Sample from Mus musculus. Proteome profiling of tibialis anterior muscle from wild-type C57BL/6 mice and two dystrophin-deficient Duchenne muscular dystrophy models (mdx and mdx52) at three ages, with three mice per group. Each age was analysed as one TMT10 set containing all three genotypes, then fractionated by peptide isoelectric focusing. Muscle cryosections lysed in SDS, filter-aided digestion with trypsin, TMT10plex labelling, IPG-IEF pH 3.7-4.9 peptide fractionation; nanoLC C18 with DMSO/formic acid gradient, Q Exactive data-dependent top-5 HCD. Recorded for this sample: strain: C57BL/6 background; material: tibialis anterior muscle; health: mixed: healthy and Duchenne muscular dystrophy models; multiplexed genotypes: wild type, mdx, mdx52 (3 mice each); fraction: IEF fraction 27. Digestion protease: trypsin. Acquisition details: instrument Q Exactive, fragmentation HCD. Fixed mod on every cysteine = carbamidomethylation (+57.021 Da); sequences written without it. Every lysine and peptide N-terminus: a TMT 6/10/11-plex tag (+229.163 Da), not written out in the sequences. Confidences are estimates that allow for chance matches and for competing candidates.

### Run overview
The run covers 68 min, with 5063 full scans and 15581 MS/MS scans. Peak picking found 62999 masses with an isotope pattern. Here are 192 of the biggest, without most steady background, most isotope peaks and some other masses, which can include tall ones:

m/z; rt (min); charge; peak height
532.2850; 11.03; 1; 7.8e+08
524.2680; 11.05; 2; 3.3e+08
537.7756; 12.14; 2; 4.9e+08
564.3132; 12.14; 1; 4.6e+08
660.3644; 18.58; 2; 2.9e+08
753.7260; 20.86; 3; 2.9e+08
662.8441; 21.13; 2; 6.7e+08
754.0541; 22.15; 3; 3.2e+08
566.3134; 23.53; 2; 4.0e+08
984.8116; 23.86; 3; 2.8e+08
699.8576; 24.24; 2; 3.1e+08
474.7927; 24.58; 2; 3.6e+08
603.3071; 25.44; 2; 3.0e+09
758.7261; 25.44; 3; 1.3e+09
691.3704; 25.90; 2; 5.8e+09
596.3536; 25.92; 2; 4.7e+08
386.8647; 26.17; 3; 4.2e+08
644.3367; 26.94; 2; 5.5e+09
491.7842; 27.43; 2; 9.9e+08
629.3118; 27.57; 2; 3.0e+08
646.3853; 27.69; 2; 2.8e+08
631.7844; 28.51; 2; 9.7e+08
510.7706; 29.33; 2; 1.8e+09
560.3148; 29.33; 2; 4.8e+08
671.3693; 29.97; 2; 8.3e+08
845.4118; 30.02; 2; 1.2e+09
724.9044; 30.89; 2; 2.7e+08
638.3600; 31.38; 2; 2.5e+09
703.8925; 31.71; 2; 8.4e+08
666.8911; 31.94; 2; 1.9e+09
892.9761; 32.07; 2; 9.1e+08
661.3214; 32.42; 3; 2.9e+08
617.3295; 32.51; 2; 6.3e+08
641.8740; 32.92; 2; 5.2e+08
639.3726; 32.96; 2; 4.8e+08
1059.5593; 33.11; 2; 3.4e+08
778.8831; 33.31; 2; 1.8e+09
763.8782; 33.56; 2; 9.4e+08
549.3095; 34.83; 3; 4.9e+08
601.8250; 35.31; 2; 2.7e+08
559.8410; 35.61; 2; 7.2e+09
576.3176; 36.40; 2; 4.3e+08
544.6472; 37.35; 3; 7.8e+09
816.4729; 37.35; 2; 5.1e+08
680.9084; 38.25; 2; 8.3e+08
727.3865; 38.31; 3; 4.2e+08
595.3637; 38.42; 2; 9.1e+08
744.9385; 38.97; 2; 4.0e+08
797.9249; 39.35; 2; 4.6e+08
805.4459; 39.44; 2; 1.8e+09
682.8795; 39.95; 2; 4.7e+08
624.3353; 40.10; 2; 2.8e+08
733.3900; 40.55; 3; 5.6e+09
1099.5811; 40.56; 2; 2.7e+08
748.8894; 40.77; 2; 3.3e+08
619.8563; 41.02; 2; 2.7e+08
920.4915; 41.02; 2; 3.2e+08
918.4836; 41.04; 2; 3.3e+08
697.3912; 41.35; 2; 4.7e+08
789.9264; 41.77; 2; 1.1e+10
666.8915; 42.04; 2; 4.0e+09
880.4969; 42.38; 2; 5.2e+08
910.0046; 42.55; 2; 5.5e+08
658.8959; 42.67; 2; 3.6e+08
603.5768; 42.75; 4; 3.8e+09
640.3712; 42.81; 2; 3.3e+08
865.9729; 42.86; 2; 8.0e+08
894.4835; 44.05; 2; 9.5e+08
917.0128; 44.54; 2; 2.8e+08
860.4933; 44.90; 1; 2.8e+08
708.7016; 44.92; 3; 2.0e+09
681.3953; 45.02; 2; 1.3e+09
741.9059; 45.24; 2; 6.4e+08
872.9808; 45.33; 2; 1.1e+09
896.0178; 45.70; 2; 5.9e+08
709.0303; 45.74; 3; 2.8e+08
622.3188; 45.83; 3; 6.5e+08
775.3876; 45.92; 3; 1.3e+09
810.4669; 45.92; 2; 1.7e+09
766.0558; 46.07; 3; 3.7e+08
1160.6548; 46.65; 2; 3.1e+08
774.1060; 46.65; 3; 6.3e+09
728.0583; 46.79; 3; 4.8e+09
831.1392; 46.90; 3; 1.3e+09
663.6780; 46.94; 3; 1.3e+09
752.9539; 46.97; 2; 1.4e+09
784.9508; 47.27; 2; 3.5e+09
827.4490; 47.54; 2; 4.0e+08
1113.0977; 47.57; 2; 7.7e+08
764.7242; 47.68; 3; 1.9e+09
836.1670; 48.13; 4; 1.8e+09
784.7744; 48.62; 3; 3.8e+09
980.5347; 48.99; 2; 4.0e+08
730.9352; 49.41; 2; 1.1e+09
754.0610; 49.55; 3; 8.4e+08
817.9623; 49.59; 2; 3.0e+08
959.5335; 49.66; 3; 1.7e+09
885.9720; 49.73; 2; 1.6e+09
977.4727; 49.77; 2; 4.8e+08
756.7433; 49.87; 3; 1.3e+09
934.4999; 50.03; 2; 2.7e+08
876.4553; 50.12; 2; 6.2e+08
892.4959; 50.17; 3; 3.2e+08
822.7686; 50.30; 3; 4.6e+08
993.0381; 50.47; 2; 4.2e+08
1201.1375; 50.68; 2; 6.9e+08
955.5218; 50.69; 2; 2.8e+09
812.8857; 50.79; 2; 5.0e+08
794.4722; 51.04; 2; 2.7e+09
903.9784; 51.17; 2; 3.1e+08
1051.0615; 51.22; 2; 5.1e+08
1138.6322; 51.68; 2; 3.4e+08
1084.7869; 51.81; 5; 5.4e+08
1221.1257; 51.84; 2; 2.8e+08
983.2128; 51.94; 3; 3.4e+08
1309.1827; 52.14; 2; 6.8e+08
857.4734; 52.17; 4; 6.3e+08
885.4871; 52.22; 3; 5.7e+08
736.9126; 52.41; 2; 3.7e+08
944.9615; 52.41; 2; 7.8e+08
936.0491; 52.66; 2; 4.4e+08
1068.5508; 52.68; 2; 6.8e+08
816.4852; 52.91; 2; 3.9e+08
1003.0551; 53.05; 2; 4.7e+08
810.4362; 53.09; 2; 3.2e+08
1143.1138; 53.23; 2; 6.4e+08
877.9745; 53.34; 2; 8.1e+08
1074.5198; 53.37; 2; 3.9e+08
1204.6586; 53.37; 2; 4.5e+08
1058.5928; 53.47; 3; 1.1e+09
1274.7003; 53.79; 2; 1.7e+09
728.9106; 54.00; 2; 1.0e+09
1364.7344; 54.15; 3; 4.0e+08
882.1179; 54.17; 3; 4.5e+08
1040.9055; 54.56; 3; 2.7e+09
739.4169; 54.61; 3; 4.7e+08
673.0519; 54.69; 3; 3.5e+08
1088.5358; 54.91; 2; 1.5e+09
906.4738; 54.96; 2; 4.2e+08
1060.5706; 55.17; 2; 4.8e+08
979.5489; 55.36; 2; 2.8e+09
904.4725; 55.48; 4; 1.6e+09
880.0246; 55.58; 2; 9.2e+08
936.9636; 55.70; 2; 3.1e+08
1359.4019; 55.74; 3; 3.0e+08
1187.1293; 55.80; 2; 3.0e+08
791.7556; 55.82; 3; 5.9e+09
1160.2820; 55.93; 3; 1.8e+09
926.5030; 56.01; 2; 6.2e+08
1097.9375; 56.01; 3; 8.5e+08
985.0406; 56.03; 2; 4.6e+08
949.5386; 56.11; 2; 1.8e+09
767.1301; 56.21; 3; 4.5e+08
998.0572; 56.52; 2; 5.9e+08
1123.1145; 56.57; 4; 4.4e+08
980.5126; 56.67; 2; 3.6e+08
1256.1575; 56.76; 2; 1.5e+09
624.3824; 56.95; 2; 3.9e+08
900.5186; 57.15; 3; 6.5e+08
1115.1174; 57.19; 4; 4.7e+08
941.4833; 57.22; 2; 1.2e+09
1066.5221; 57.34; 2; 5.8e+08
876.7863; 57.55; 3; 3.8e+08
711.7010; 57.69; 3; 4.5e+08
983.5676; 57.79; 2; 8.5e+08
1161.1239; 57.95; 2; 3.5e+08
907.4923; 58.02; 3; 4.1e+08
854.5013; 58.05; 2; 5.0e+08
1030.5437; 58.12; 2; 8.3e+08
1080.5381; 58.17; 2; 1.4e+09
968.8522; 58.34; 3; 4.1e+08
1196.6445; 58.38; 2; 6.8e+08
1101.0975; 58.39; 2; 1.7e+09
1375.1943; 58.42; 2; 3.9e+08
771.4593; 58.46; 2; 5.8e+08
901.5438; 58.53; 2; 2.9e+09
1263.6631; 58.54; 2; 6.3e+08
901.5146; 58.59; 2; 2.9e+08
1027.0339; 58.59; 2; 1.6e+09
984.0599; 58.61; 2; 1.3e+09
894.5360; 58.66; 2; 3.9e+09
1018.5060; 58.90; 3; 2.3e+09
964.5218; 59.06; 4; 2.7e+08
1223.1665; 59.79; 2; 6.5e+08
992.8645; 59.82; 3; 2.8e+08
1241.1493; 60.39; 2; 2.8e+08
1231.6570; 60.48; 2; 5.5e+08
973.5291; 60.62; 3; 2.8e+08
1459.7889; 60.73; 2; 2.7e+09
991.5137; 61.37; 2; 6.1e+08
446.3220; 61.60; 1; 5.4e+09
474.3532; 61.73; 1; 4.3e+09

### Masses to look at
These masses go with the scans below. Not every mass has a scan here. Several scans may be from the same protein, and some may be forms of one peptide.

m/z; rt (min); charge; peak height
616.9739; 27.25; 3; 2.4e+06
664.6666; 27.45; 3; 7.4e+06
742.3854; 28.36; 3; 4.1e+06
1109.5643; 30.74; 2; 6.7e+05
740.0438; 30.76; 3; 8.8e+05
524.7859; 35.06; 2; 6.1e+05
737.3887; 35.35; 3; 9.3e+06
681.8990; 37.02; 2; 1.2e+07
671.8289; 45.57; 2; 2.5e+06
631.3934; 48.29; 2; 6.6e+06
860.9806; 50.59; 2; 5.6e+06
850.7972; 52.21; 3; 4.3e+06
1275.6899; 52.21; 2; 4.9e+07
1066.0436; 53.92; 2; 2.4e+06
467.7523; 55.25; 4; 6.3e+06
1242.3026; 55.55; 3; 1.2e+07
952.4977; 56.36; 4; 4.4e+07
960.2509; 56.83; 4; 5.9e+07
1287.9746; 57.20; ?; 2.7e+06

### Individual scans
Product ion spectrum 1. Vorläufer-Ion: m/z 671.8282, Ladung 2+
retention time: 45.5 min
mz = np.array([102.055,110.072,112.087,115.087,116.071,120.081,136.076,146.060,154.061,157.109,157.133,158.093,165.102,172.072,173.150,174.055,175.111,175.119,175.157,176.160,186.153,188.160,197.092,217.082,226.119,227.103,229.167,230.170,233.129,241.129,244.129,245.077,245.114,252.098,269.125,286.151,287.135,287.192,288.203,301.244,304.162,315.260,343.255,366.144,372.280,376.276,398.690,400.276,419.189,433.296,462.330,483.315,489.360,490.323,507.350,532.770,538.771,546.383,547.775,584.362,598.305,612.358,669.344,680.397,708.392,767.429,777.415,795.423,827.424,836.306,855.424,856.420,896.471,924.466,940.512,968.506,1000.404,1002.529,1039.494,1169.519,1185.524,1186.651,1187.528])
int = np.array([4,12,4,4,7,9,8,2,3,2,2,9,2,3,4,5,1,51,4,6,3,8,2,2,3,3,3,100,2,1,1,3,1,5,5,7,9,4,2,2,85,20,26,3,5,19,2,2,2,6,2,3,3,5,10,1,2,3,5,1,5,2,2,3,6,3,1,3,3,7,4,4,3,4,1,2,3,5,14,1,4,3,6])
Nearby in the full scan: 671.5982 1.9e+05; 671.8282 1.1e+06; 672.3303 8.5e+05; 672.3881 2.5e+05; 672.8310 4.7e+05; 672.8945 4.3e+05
Possible identities:
1) LFW(diox)SEDER, 0.90
From: Phenylalanine--tRNA ligase, mitochondrial (Fars2, Q99M01)
Identified fragments:
175.119,y1
304.162,y2
419.189,y3
1000.404,y7
343.255,b1
490.323,b2
708.392,b3
795.423,b4
924.466,b5
1039.494,b6
157.109,y1-H2O
158.093,y1-NH3
286.151,y2-H2O
287.135,y2-NH3
836.306,y6-NH3
777.415,b4-H2O
315.260,a1
462.330,a2
680.397,a3
767.429,a4
896.471,a5
217.082,int(SE)
245.077,int(ED)
366.144,int(FW(diox))
102.055,Imm-E
112.087,Imm-R-NH3
120.081,Imm-F
230.170,intact tag

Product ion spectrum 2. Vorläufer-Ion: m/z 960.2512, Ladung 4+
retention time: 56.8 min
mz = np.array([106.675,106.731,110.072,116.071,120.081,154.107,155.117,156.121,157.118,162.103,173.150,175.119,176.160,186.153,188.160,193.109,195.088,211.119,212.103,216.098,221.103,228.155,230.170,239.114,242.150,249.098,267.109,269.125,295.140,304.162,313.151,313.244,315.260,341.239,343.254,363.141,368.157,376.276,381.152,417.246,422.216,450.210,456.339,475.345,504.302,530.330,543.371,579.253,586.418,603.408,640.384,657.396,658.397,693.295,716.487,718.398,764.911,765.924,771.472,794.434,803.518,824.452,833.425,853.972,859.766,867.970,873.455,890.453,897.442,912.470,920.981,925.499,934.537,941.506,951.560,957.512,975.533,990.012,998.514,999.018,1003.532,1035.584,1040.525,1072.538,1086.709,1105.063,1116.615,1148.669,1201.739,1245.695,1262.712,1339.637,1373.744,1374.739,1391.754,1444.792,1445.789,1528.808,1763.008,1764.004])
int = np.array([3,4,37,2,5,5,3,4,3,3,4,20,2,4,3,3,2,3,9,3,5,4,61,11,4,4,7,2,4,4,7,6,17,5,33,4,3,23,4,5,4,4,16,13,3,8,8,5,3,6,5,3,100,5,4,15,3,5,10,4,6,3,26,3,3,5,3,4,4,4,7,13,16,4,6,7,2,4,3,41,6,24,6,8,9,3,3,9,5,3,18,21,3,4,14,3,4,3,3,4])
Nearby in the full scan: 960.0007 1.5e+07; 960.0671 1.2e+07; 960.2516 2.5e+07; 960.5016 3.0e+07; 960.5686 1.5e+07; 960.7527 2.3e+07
Possible identities:
1) ILSDPSDDTKGFFDPNTHENLTYLQLLER isolated at M+1, 0.85
2) ILSDPSDDTKGFFDPNTHENLTYQLLLER isolated at M+1, 0.10
The peaks leave doubt about the order of one residue pair.
From: Plectin (Plec, Q9QXS1) (or a close relative)
Identified fragments (top candidate):
175.119,y1
304.162,y2
417.246,y3
530.330,y4
771.472,y6
934.537,y7
1035.584,y8
1148.669,y9
1262.712,y10
1391.754,y11
1528.808,y12
764.911,y12^2
920.981,y15^2
343.254,b1
456.339,b2
543.371,b3
658.397,b4
957.512,b7
1072.538,b8
765.924,b10^2
794.434,b11^2
867.970,b12^2
941.506,b13^2
999.018,b14^2
1245.695,y10-NH3
1373.744,y11-H2O
1374.739,y11-NH3
912.470,y15-NH3^2
640.384,b4-H2O
990.012,b14-H2O^2
315.260,a1
211.119,int(TH-CO)
212.103,int(PN)
216.098,int(NT)
221.103,int(TH-H2O)
239.114,int(TH)
242.150,int(LQ)
249.098,int(HE-H2O)
267.109,int(HE)
295.140,int(PNT-H2O)
313.151,int(PNT)
363.141,int(HEN-H2O)
368.157,int(THE)
381.152,int(HEN)
450.210,int(PNTH)
579.253,int(PNTHE)
693.295,int(PNTHEN)
873.455,int(PSDDTK)
110.072,Imm-H
120.081,Imm-F
230.170,intact tag

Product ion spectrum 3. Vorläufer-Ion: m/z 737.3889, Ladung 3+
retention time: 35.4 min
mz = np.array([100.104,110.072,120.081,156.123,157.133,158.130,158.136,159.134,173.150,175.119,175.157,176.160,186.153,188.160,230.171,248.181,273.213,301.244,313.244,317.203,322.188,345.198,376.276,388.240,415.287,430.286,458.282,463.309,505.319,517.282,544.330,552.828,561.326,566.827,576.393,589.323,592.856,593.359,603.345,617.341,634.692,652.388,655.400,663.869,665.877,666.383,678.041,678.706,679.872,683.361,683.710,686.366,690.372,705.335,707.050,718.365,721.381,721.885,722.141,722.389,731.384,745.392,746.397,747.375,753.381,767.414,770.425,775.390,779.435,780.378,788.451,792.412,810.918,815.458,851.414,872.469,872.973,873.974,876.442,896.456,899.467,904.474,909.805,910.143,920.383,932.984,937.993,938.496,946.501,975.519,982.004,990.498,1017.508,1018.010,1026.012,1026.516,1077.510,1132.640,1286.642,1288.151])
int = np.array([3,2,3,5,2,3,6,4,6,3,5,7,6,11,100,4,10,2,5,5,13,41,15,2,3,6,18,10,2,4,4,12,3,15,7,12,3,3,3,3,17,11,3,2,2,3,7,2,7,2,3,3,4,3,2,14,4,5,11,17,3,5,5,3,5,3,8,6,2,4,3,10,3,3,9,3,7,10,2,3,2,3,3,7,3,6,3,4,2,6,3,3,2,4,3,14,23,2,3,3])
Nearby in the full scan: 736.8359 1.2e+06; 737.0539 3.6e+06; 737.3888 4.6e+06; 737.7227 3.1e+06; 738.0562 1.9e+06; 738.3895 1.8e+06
Possible identities:
1) DLMEGKPEAKDEC isolated at M+1, 0.99
From: Cytochrome c oxidase assembly protein COX19 (Cox19, Q8K0C8)
Identified fragments:
780.378,y4
851.414,y5
1077.510,y7
746.397,y9^2
810.918,y10^2
876.442,y11^2
932.984,y12^2
345.198,b1
458.282,b2
589.323,b3
718.365,b4
775.390,b5
1132.640,b6
566.827,b6^2
679.872,b8^2
317.203,a1
430.286,a2
561.326,a3
690.372,a4
731.384,p-NH3^3
544.330,int(EGK)
655.400,int(KPEA)
770.425,int(PEAKD)
899.467,int(PEAKDE)
230.171,intact tag

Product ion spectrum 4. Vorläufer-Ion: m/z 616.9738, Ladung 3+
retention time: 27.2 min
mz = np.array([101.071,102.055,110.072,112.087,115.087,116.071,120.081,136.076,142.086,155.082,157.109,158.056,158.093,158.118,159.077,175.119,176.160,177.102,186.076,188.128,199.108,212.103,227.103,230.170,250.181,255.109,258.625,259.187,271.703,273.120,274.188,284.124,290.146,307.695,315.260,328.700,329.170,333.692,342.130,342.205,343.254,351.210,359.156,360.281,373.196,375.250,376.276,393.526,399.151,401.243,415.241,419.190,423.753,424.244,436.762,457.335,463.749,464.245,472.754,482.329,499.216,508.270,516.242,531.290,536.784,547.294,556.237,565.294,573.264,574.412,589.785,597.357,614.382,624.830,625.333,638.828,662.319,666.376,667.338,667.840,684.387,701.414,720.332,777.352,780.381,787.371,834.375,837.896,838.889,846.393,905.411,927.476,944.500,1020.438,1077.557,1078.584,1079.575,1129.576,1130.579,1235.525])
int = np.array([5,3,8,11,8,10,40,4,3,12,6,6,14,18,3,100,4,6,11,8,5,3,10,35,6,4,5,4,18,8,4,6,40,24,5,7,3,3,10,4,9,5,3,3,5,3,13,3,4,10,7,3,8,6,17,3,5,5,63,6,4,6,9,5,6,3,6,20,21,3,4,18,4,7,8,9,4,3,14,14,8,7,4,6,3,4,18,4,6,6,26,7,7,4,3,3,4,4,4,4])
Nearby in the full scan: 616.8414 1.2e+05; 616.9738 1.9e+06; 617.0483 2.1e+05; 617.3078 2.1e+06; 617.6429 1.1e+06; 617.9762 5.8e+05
Possible identities:
1) LRDSQDAGGFGPEDR, 0.99
From: Plectin (Plec, Q9QXS1)
Identified fragments:
175.119,y1
290.146,y2
419.190,y3
516.242,y4
258.625,y4^2
573.264,y5
720.332,y6
777.352,y7
834.375,y8
905.411,y9
1020.438,y10
1235.525,y12
343.254,b1
250.181,b2^2
614.382,b3
307.695,b3^2
701.414,b4
351.210,b4^2
415.241,b5^2
944.500,b6
472.754,b6^2
508.270,b7^2
536.784,b8^2
1129.576,b9
565.294,b9^2
638.828,b10^2
667.338,b11^2
780.381,b13^2
837.896,b14^2
157.109,y1-H2O
158.093,y1-NH3
273.120,y2-NH3
499.216,y4-NH3
556.237,y5-NH3
482.329,b2-NH3
597.357,b3-NH3
684.387,b4-NH3
342.205,b4-H2O^2
927.476,b6-NH3
463.749,b6-H2O^2
464.245,b6-NH3^2
315.260,a1
155.082,int(GP)
199.108,int(PE-CO)
227.103,int(PE)
284.124,int(GPE)
342.130,int(PED)
399.151,int(GPED)
101.071,Imm-Q
102.055,Imm-E
112.087,Imm-R-NH3
120.081,Imm-F
230.170,intact tag
667.840,b11^2+i
1130.579,b9+i

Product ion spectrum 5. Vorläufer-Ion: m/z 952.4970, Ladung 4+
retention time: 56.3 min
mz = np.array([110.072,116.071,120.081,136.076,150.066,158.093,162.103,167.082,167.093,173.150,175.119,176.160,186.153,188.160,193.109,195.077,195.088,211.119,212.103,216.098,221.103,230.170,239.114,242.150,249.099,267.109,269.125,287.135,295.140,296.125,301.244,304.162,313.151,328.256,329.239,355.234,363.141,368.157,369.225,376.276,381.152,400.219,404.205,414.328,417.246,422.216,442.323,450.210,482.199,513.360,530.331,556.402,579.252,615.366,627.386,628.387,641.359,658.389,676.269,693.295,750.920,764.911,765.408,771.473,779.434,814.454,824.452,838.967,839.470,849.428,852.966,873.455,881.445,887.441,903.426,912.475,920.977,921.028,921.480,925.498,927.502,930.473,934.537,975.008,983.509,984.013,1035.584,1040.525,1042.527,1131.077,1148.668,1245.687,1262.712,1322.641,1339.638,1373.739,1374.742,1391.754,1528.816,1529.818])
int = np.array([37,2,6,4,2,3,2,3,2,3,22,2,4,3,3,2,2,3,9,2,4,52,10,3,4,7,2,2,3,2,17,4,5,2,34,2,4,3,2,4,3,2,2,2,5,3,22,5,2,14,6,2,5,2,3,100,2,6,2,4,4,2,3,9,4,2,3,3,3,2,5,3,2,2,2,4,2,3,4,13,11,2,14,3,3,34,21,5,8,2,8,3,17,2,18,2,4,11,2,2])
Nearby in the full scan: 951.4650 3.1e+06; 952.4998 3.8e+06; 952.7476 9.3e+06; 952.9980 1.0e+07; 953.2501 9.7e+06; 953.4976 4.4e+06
Possible identities:
1) VLADPSDDTKGFFDPNTHENLTYLQLLER, 0.99
From: Plectin (Plec, Q9QXS1)
Identified fragments:
175.119,y1
304.162,y2
417.246,y3
530.331,y4
658.389,y5
771.473,y6
934.537,y7
1035.584,y8
1148.668,y9
1262.712,y10
1391.754,y11
1528.816,y12
764.911,y12^2
920.977,y15^2
329.239,b1
442.323,b2
513.360,b3
628.387,b4
927.502,b7
1042.527,b8
750.920,b10^2
779.434,b11^2
852.966,b12^2
984.013,b14^2
158.093,y1-NH3
287.135,y2-NH3
400.219,y3-NH3
641.359,y5-NH3
1245.687,y10-NH3
1373.739,y11-H2O
912.475,y15-NH3^2
975.008,b14-H2O^2
1131.077,b17-H2O^2
301.244,a1
414.328,a2
211.119,int(TH-CO)
212.103,int(PN)
216.098,int(NT)
221.103,int(TH-H2O)
239.114,int(TH)
242.150,int(LQ)
249.099,int(HE-H2O)
267.109,int(HE)
295.140,int(PNT-H2O)
313.151,int(PNT)
355.234,int(LQL)
363.141,int(HEN-H2O)
368.157,int(THE)
381.152,int(HEN)
450.210,int(PNTH)
482.199,int(NTHE)
579.252,int(PNTHE)
693.295,int(PNTHEN)
873.455,int(PSDDTK)
110.072,Imm-H
120.081,Imm-F
136.076,Imm-Y
230.170,intact tag
765.408,y12^2+i
921.480,y15^2+i
1374.742,y11-H2O+i
1529.818,y12+i

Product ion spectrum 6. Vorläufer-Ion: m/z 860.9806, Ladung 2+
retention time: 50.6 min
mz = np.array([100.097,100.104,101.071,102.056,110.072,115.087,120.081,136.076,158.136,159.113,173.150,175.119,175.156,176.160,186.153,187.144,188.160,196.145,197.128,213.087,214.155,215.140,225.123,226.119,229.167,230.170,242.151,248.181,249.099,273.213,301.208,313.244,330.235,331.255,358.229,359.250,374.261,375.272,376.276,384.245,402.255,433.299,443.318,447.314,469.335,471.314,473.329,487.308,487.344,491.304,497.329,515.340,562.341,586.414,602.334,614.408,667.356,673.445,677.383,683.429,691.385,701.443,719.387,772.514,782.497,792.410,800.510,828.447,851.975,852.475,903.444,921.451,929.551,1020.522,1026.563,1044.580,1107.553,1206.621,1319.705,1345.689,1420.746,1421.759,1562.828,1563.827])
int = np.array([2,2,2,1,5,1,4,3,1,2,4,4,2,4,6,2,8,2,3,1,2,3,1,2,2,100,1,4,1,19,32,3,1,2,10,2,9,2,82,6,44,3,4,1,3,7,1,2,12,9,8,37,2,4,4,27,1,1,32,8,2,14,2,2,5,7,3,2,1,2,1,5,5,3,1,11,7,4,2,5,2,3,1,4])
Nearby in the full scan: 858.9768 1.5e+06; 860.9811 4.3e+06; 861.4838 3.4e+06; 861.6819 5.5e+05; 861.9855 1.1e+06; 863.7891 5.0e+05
Possible identities:
1) ATIVSVEDWDK, 0.99
From: E3 ubiquitin-protein ligase RNF123 (Rnf123, Q5XPI3)
Identified fragments:
376.276,y1
491.304,y2
677.383,y3
792.410,y4
921.451,y5
1020.522,y6
1107.553,y7
1206.621,y8
1319.705,y9
1420.746,y10
301.208,b1
402.255,b2
515.340,b3
614.408,b4
701.443,b5
800.510,b6
929.551,b7
1044.580,b8
1345.689,b10
359.250,y1-NH3
903.444,y5-H2O
384.245,b2-H2O
497.329,b3-H2O
683.429,b5-H2O
782.497,b6-H2O
1026.563,b8-H2O
273.213,a1
374.261,a2
487.344,a3
586.414,a4
673.445,a5
772.514,a6
851.975,p-H2O^2
852.475,p-NH3^2
187.144,int(TI-CO)
197.128,int(TI-H2O)
215.140,int(TI)
102.056,Imm-E
230.170,intact tag
1421.759,y10+i

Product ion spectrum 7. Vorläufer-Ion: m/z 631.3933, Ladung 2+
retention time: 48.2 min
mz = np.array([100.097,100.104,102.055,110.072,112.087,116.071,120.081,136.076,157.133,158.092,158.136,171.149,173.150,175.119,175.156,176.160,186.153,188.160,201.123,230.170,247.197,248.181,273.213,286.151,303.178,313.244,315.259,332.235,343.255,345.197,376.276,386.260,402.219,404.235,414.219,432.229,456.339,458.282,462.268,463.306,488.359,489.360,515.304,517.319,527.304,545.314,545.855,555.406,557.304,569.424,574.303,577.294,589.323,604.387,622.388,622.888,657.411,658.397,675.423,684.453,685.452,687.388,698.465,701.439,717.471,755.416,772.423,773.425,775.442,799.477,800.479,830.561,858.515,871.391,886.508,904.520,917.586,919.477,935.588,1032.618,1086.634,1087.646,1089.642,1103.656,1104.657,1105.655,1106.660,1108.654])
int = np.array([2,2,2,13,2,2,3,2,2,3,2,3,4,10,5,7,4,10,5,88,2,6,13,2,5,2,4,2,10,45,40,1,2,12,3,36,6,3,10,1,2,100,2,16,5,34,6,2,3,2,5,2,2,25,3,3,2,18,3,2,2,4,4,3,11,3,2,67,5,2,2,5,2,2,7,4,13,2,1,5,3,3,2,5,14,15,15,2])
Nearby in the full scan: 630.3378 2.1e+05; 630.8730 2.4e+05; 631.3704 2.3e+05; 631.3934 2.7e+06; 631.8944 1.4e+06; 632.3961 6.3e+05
Possible identities:
1) DSLIDLK, 0.85
2) DSILDIK, 0.15
These differ only by I and L, which have the same mass.
From: THO complex subunit 2 (Thoc2, B1AZI6)
Identified fragments (top candidate):
376.276,y1
489.360,y2
604.387,y3
717.471,y4
830.561,y5
917.586,y6
345.197,b1
432.229,b2
545.314,b3
658.397,b4
773.425,b5
886.508,b6
414.219,b2-H2O
527.304,b3-H2O
755.416,b5-H2O
404.235,a2
517.319,a3
858.515,a6
622.388,p-H2O^2
201.123,int(SL)
230.170,intact tag
622.888,p-H2O^2+i

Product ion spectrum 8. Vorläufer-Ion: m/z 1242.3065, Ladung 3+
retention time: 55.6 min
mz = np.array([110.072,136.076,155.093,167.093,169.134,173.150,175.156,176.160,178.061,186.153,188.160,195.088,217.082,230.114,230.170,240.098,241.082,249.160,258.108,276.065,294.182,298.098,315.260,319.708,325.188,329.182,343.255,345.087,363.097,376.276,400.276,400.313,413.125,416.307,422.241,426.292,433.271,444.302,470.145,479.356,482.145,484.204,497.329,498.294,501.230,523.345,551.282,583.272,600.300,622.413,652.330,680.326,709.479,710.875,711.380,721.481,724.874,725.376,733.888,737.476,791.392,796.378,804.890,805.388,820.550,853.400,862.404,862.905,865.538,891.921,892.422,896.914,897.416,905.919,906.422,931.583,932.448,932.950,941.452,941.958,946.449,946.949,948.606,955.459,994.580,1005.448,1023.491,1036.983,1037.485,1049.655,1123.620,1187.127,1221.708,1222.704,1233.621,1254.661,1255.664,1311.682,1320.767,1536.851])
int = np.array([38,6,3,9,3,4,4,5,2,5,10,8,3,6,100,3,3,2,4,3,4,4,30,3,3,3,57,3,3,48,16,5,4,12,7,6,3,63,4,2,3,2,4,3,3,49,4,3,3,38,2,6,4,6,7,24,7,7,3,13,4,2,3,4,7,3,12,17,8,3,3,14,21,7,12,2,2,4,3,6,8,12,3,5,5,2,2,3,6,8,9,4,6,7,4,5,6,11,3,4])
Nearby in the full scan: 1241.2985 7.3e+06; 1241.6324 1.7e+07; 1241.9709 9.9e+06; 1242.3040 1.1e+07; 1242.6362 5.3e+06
Possible identities:
1) LTPPVQEEMGHCDSVYLSEVGDTQVVVFK isolated at M+3, 0.99
From: T-complex protein 1 subunit theta (Cct8, P42932)
Identified fragments:
376.276,y1
523.345,y2
622.413,y3
721.481,y4
820.550,y5
948.606,y6
1049.655,y7
1221.708,y9
1320.767,y10
1536.851,y12
343.255,b1
444.302,b2
737.476,b5
865.538,b6
994.580,b7
1123.620,b8
1254.661,b9
1311.682,b10
724.874,b11^2
804.890,b12^2
862.404,b13^2
905.919,b14^2
955.459,b15^2
1036.983,b16^2
931.583,y6-NH3
426.292,b2-H2O
796.378,b12-NH3^2
853.400,b13-H2O^2
896.914,b14-H2O^2
946.449,b15-H2O^2
946.949,b15-NH3^2
315.260,a1
416.307,a2
709.479,a5
167.093,int(GH-CO)
195.088,int(GH)
217.082,int(SE)
230.114,int(TQ)
240.098,int(QE-H2O)
258.108,int(QE)
276.065,int(CD)
294.182,int(PPV)
298.098,int(HC)
325.188,int(PVQ)
329.182,int(TQV)
345.087,int(CDS-H2O)
363.097,int(CDS)
413.125,int(HCD)
422.241,int(PPVQ)
470.145,int(GHCD)
551.282,int(PPVQE)
583.272,int(PVQEE)
680.326,int(PPVQEE)
110.072,Imm-H
136.076,Imm-Y
230.170,intact tag
725.376,b11^2+i
805.388,b12^2+i
862.905,b13^2+i
897.416,b14-H2O^2+i
906.422,b14^2+i
1037.485,b16^2+i
1222.704,y9+i
1255.664,b9+i

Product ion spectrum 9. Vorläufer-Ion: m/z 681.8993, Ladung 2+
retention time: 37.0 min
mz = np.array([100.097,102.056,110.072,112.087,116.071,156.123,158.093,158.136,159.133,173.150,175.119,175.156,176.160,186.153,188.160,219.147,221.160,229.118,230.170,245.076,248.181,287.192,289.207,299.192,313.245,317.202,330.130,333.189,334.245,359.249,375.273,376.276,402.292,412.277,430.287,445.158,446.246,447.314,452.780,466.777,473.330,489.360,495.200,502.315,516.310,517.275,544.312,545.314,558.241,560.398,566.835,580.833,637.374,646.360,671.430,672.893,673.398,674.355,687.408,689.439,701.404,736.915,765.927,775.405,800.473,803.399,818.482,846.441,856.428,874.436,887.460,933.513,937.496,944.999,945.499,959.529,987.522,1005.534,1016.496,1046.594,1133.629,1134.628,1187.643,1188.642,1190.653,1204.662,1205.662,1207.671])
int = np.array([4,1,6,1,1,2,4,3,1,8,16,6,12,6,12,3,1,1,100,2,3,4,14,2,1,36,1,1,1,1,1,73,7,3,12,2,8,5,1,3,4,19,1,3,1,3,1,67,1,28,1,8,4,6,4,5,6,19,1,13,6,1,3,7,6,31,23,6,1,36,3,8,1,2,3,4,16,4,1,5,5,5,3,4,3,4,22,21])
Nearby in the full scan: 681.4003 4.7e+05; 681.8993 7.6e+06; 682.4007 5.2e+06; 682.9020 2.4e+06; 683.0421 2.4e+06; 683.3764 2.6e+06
Possible identities:
1) SLDEEAIK, 0.99
From: Murinoglobulin-1 (Mug1, P28665) (or a close relative)
Identified fragments:
376.276,y1
489.360,y2
560.398,y3
689.439,y4
818.482,y5
933.513,y6
1046.594,y7
317.202,b1
430.287,b2
545.314,b3
674.355,b4
803.399,b5
874.436,b6
987.522,b7
359.249,y1-NH3
671.430,y4-H2O
800.473,y5-H2O
412.277,b2-H2O
856.428,b6-H2O
289.207,a1
402.292,a2
646.360,a4
775.405,a5
846.441,a6
959.529,a7
672.893,p-H2O^2
229.118,int(LD)
245.076,int(DE)
330.130,int(EEA)
445.158,int(DEEA)
102.056,Imm-E
230.170,intact tag
673.398,p-H2O^2+i

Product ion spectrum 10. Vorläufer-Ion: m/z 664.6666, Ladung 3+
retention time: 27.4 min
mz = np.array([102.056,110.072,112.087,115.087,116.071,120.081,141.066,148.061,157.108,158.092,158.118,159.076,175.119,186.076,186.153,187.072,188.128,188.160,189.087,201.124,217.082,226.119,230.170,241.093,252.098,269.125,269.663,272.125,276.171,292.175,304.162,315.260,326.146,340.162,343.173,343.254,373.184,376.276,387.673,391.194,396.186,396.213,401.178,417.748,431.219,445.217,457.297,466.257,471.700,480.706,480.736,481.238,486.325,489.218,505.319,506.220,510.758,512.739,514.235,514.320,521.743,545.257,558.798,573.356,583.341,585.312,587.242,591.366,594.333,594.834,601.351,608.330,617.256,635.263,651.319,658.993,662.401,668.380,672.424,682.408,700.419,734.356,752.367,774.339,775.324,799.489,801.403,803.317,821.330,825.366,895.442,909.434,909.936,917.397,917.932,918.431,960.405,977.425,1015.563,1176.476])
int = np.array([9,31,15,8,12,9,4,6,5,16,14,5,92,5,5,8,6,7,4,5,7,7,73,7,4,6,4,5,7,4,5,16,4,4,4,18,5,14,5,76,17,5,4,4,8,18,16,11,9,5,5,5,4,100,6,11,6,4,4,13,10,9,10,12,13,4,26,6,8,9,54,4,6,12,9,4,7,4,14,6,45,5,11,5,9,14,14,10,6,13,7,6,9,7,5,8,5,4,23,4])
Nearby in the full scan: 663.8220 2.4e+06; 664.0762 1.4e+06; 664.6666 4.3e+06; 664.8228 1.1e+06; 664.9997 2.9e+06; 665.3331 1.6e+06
Possible identities:
1) LNGSVVTDGEREDSER, 0.99
From: Tubulin-specific chaperone cofactor E-like protein (Tbcel, Q8C5W3)
Identified fragments:
175.119,y1
304.162,y2
391.194,y3
506.220,y4
635.263,y5
396.186,y6^2
977.425,y8
489.218,y8^2
825.366,y15^2
343.254,b1
457.297,b2
514.320,b3
601.351,b4
700.419,b5
799.489,b6
1015.563,b8
801.403,b13^2
909.434,b15^2
157.108,y1-H2O
158.092,y1-NH3
373.184,y3-H2O
617.256,y5-H2O
774.339,y6-NH3
387.673,y6-NH3^2
960.405,y8-NH3
480.706,y8-NH3^2
1176.476,y10-NH3
583.341,b4-H2O
682.408,b5-H2O
315.260,a1
486.325,a3
573.356,a4
672.424,a5
658.993,p-NH3^3
159.076,int(GE-CO)
187.072,int(GE)
189.087,int(TD-CO)
201.124,int(VT)
217.082,int(TD)
343.173,int(GER)
401.178,int(RED)
102.056,Imm-E
112.087,Imm-R-NH3
230.170,intact tag
909.936,b15^2+i

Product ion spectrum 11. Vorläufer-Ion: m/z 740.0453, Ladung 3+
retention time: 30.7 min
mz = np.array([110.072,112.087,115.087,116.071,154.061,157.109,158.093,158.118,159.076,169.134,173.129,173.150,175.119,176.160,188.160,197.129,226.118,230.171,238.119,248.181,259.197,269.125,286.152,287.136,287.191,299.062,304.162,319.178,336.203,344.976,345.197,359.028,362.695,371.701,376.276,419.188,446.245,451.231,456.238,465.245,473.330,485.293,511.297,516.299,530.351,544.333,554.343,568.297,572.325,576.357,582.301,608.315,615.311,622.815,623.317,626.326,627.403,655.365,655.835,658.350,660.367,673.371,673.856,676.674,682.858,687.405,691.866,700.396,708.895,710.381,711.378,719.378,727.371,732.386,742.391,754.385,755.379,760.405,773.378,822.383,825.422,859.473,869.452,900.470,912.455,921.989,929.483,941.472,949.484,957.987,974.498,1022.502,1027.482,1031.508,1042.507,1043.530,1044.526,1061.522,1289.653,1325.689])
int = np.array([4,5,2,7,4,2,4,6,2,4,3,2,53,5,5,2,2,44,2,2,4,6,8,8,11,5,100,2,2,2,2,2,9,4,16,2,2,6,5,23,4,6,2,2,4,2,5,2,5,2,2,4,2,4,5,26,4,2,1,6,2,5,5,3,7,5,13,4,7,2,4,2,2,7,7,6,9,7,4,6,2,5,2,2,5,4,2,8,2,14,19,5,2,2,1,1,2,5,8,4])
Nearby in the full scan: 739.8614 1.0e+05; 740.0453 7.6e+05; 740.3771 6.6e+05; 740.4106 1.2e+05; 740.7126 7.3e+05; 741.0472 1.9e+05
Possible identities:
1) GPTSTSVDSIDGTPVRDER, 0.99
From: Regulation of nuclear pre-mRNA domain-containing protein 2 (Rprd2, Q6NXI6)
Identified fragments:
175.119,y1
304.162,y2
419.188,y3
929.483,y8
465.245,y8^2
622.815,y11^2
773.378,y14^2
287.191,b1
485.293,b3
572.325,b4
673.371,b5
760.405,b6
859.473,b7
974.498,b8
1061.522,b9
1289.653,b11
900.470,b16^2
957.987,b17^2
1022.502,b18^2
157.109,y1-H2O
158.093,y1-NH3
286.152,y2-H2O
287.136,y2-NH3
754.385,y6-NH3
912.455,y8-NH3
456.238,y8-H2O^2
1027.482,y9-NH3
655.365,b5-H2O
742.391,b6-H2O
1043.530,b9-H2O
259.197,a1
544.333,a4
159.076,int(GT)
169.134,int(PV-CO)
197.129,int(PV)
112.087,Imm-R-NH3
230.171,intact tag
623.317,y11^2+i

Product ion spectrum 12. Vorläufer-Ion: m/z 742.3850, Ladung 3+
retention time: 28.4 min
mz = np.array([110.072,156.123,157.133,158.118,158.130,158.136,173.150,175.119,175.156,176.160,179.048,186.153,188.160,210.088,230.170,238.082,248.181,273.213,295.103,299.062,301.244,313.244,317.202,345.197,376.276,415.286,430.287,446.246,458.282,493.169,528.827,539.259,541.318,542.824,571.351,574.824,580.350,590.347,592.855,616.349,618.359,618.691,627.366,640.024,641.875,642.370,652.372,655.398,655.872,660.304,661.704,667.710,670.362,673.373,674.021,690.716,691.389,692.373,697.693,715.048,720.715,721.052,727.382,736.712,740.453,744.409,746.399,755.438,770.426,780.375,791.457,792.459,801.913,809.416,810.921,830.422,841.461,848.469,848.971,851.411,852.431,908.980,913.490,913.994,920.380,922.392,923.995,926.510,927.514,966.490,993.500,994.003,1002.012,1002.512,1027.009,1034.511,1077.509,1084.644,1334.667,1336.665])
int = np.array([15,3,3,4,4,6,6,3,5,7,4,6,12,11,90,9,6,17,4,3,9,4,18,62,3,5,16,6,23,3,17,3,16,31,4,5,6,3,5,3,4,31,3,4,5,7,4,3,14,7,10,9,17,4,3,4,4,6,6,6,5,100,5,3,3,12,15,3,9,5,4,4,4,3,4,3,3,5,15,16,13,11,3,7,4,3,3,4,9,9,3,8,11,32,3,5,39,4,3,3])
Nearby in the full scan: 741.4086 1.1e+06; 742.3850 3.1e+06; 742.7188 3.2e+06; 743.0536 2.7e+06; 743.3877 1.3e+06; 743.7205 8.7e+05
Possible identities:
1) DLM(ox)EGKPEAKDEC, 0.99
From: Cytochrome c oxidase assembly protein COX19 (Cox19, Q8K0C8)
Identified fragments:
179.048,y1
780.375,y4
851.411,y5
1077.509,y7
539.259,y7^2
746.399,y9^2
810.921,y10^2
345.197,b1
458.282,b2
574.824,b6^2
801.913,y10-H2O^2
541.318,b3-CH4SO
670.362,b4-CH4SO
727.382,b5-CH4SO
1084.644,b6-CH4SO
317.202,a1
430.287,a2
721.052,p-CH4SO^3
736.712,p-NH3^3
655.398,int(KPEA)
673.373,int(EAKD)
770.426,int(PEAKD)
230.170,intact tag

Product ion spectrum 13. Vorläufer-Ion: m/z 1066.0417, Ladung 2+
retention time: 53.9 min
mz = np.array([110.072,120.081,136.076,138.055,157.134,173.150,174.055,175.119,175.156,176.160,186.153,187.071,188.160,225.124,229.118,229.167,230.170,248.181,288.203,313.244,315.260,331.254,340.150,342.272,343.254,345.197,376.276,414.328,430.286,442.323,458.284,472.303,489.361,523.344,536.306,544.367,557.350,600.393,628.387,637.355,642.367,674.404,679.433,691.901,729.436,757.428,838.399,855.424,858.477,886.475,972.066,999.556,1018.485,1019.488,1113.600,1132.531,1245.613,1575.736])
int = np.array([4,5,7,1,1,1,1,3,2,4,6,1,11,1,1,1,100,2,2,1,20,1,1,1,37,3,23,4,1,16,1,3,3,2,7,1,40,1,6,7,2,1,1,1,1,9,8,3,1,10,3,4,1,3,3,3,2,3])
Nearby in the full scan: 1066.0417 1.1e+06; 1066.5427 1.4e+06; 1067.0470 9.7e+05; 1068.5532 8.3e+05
Possible identities:
1) LVDAEELNYW(diox)TCK, 0.90
From: Long-chain-fatty-acid--CoA ligase 6 (Acsl6, Q91WC3)
Identified fragments:
376.276,y1
536.306,y2
637.355,y3
855.424,y4
1018.485,y5
1132.531,y6
1245.613,y7
343.254,b1
442.323,b2
557.350,b3
628.387,b4
757.428,b5
886.475,b6
999.556,b7
1113.600,b8
838.399,y4-NH3
315.260,a1
414.328,a2
600.393,a4
729.436,a5
858.477,a6
187.071,int(DA)
136.076,Imm-Y
230.170,intact tag

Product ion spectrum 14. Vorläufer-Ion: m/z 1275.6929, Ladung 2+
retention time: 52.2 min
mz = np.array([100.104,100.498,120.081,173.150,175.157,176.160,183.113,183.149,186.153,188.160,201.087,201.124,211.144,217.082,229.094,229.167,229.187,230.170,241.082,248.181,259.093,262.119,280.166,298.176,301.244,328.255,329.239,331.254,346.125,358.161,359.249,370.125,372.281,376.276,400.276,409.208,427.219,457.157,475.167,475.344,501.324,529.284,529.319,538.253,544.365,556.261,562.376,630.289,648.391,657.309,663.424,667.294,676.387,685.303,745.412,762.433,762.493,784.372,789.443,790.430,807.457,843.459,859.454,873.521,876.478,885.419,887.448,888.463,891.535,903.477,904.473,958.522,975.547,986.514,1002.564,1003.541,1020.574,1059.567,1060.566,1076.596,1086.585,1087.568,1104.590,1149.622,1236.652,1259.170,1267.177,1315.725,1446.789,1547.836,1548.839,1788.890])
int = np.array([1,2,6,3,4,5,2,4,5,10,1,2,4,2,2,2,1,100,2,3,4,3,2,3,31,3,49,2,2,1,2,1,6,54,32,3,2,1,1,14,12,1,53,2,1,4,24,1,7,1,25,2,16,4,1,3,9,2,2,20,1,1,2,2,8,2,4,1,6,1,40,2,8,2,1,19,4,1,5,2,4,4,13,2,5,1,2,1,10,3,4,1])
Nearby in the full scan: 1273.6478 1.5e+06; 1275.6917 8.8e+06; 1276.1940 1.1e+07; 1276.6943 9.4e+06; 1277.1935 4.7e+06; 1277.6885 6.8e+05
Possible identities:
1) VAEFNNVTPLSEEEVTSVK, 0.99
From: Microtubule-associated protein 4 (Map4, P27546)
Identified fragments:
376.276,y1
475.344,y2
562.376,y3
663.424,y4
762.493,y5
891.535,y6
1020.574,y7
1149.622,y8
1236.652,y9
1446.789,y11
1547.836,y12
329.239,b1
400.276,b2
529.319,b3
676.387,b4
790.430,b5
904.473,b6
1003.541,b7
1104.590,b8
1788.890,b14
359.249,y1-NH3
544.365,y3-H2O
873.521,y6-H2O
1002.564,y7-H2O
887.448,b6-NH3
986.514,b7-NH3
1086.585,b8-H2O
1087.568,b8-NH3
301.244,a1
372.281,a2
501.324,a3
648.391,a4
762.433,a5
876.478,a6
975.547,a7
1076.596,a8
1267.177,p-NH3^2
183.113,int(VT-H2O)
183.149,int(PL-CO)
201.087,int(AE)
201.124,int(VT)
211.144,int(PL)
217.082,int(SE)
229.094,int(NN)
241.082,int(EE-H2O)
259.093,int(EE)
262.119,int(FN)
280.166,int(VTP-H2O)
298.176,int(VTP)
346.125,int(SEE)
358.161,int(EEV)
427.219,int(PLSE)
475.167,int(SEEE)
556.261,int(PLSEE)
685.303,int(PLSEEE)
120.081,Imm-F
230.170,intact tag
1548.839,y12+i

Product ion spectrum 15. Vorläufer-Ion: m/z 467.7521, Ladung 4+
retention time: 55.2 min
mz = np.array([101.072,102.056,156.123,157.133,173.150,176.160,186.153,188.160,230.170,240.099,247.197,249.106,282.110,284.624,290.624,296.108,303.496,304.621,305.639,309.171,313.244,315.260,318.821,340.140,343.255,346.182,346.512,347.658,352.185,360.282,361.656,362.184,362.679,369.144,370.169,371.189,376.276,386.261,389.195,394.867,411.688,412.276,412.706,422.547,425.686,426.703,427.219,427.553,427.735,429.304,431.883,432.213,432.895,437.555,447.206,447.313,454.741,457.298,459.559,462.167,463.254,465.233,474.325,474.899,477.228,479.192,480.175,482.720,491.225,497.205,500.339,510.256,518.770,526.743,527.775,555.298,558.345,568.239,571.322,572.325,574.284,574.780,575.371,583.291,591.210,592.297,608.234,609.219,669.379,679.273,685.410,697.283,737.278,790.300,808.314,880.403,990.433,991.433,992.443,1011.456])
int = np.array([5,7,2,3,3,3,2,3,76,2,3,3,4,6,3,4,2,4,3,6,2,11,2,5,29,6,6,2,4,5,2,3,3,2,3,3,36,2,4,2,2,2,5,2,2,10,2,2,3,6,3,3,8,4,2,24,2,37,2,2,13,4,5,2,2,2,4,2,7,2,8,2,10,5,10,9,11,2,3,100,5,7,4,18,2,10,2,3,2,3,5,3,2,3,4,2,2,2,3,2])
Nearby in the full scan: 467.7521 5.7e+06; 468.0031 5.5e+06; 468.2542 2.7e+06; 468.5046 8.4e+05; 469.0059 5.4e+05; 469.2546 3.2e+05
Possible identities: no confident match

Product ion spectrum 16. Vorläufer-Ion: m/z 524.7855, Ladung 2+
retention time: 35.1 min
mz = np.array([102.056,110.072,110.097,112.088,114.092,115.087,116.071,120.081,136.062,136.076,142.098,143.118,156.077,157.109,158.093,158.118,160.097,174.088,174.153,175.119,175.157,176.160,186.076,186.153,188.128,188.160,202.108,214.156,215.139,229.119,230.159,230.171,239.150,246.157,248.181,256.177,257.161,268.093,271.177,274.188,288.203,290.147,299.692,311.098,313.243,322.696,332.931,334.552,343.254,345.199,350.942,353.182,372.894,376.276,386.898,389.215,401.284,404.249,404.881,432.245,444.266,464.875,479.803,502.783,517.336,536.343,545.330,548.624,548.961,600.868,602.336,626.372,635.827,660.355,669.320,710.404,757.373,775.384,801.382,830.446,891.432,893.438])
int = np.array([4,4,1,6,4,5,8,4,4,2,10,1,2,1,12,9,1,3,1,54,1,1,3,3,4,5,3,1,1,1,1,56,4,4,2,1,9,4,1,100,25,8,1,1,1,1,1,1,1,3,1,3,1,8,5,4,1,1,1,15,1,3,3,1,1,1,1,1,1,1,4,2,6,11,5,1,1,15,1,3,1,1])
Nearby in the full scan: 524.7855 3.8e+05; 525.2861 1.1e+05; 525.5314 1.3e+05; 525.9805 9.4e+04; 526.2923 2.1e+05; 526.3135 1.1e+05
Possible identities: no reliable match

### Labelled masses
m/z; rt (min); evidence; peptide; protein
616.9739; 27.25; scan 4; LRDSQDAGGFGPEDR; Plec
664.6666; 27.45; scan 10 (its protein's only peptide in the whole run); LNGSVVTDGEREDSER; Tbcel (rests on one peptide)
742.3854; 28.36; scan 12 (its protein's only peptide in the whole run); DLM(ox)EGKPEAKDEC; Cox19 (rests on one peptide)
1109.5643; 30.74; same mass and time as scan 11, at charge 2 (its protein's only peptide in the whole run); GPTSTSVDSIDGTPVRDER; Rprd2 (rests on one peptide)
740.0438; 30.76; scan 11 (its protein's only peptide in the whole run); GPTSTSVDSIDGTPVRDER; Rprd2 (rests on one peptide)
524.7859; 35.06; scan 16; not assigned; -
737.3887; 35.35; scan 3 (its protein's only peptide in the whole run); DLMEGKPEAKDEC isolated at M+1; Cox19 (rests on one peptide)
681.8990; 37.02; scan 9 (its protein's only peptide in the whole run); SLDEEAIK; Mug1 (or a close relative) (rests on one peptide)
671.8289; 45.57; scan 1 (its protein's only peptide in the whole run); LFW(diox)SEDER; Fars2 (rests on one peptide)
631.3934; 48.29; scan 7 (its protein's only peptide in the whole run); DSLIDLK; Thoc2 (rests on one peptide)
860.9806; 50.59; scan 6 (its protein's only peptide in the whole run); ATIVSVEDWDK; Rnf123 (rests on one peptide)
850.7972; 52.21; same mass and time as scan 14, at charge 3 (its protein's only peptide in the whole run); VAEFNNVTPLSEEEVTSVK; Map4 (rests on one peptide)
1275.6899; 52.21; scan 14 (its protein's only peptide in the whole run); VAEFNNVTPLSEEEVTSVK; Map4 (rests on one peptide)
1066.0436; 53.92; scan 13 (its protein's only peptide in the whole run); LVDAEELNYW(diox)TCK; Acsl6 (rests on one peptide)
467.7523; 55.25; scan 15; not assigned; -
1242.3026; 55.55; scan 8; LTPPVQEEMGHCDSVYLSEVGDTQVVVFK isolated at M+3; Cct8
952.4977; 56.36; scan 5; VLADPSDDTKGFFDPNTHENLTYLQLLER; Plec
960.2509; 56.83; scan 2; ILSDPSDDTKGFFDPNTHENLTYLQLLER isolated at M+1; Plec (or a close relative)
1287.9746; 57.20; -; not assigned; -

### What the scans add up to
- Scans 2, 4 and 5: 3 peptides of Plectin (Plec, Q9QXS1). These scans cover residues 1082-1096, 2986-3014 and 3645-3673 of its 4691 residues. 1 of the peptides could also come from a close relative.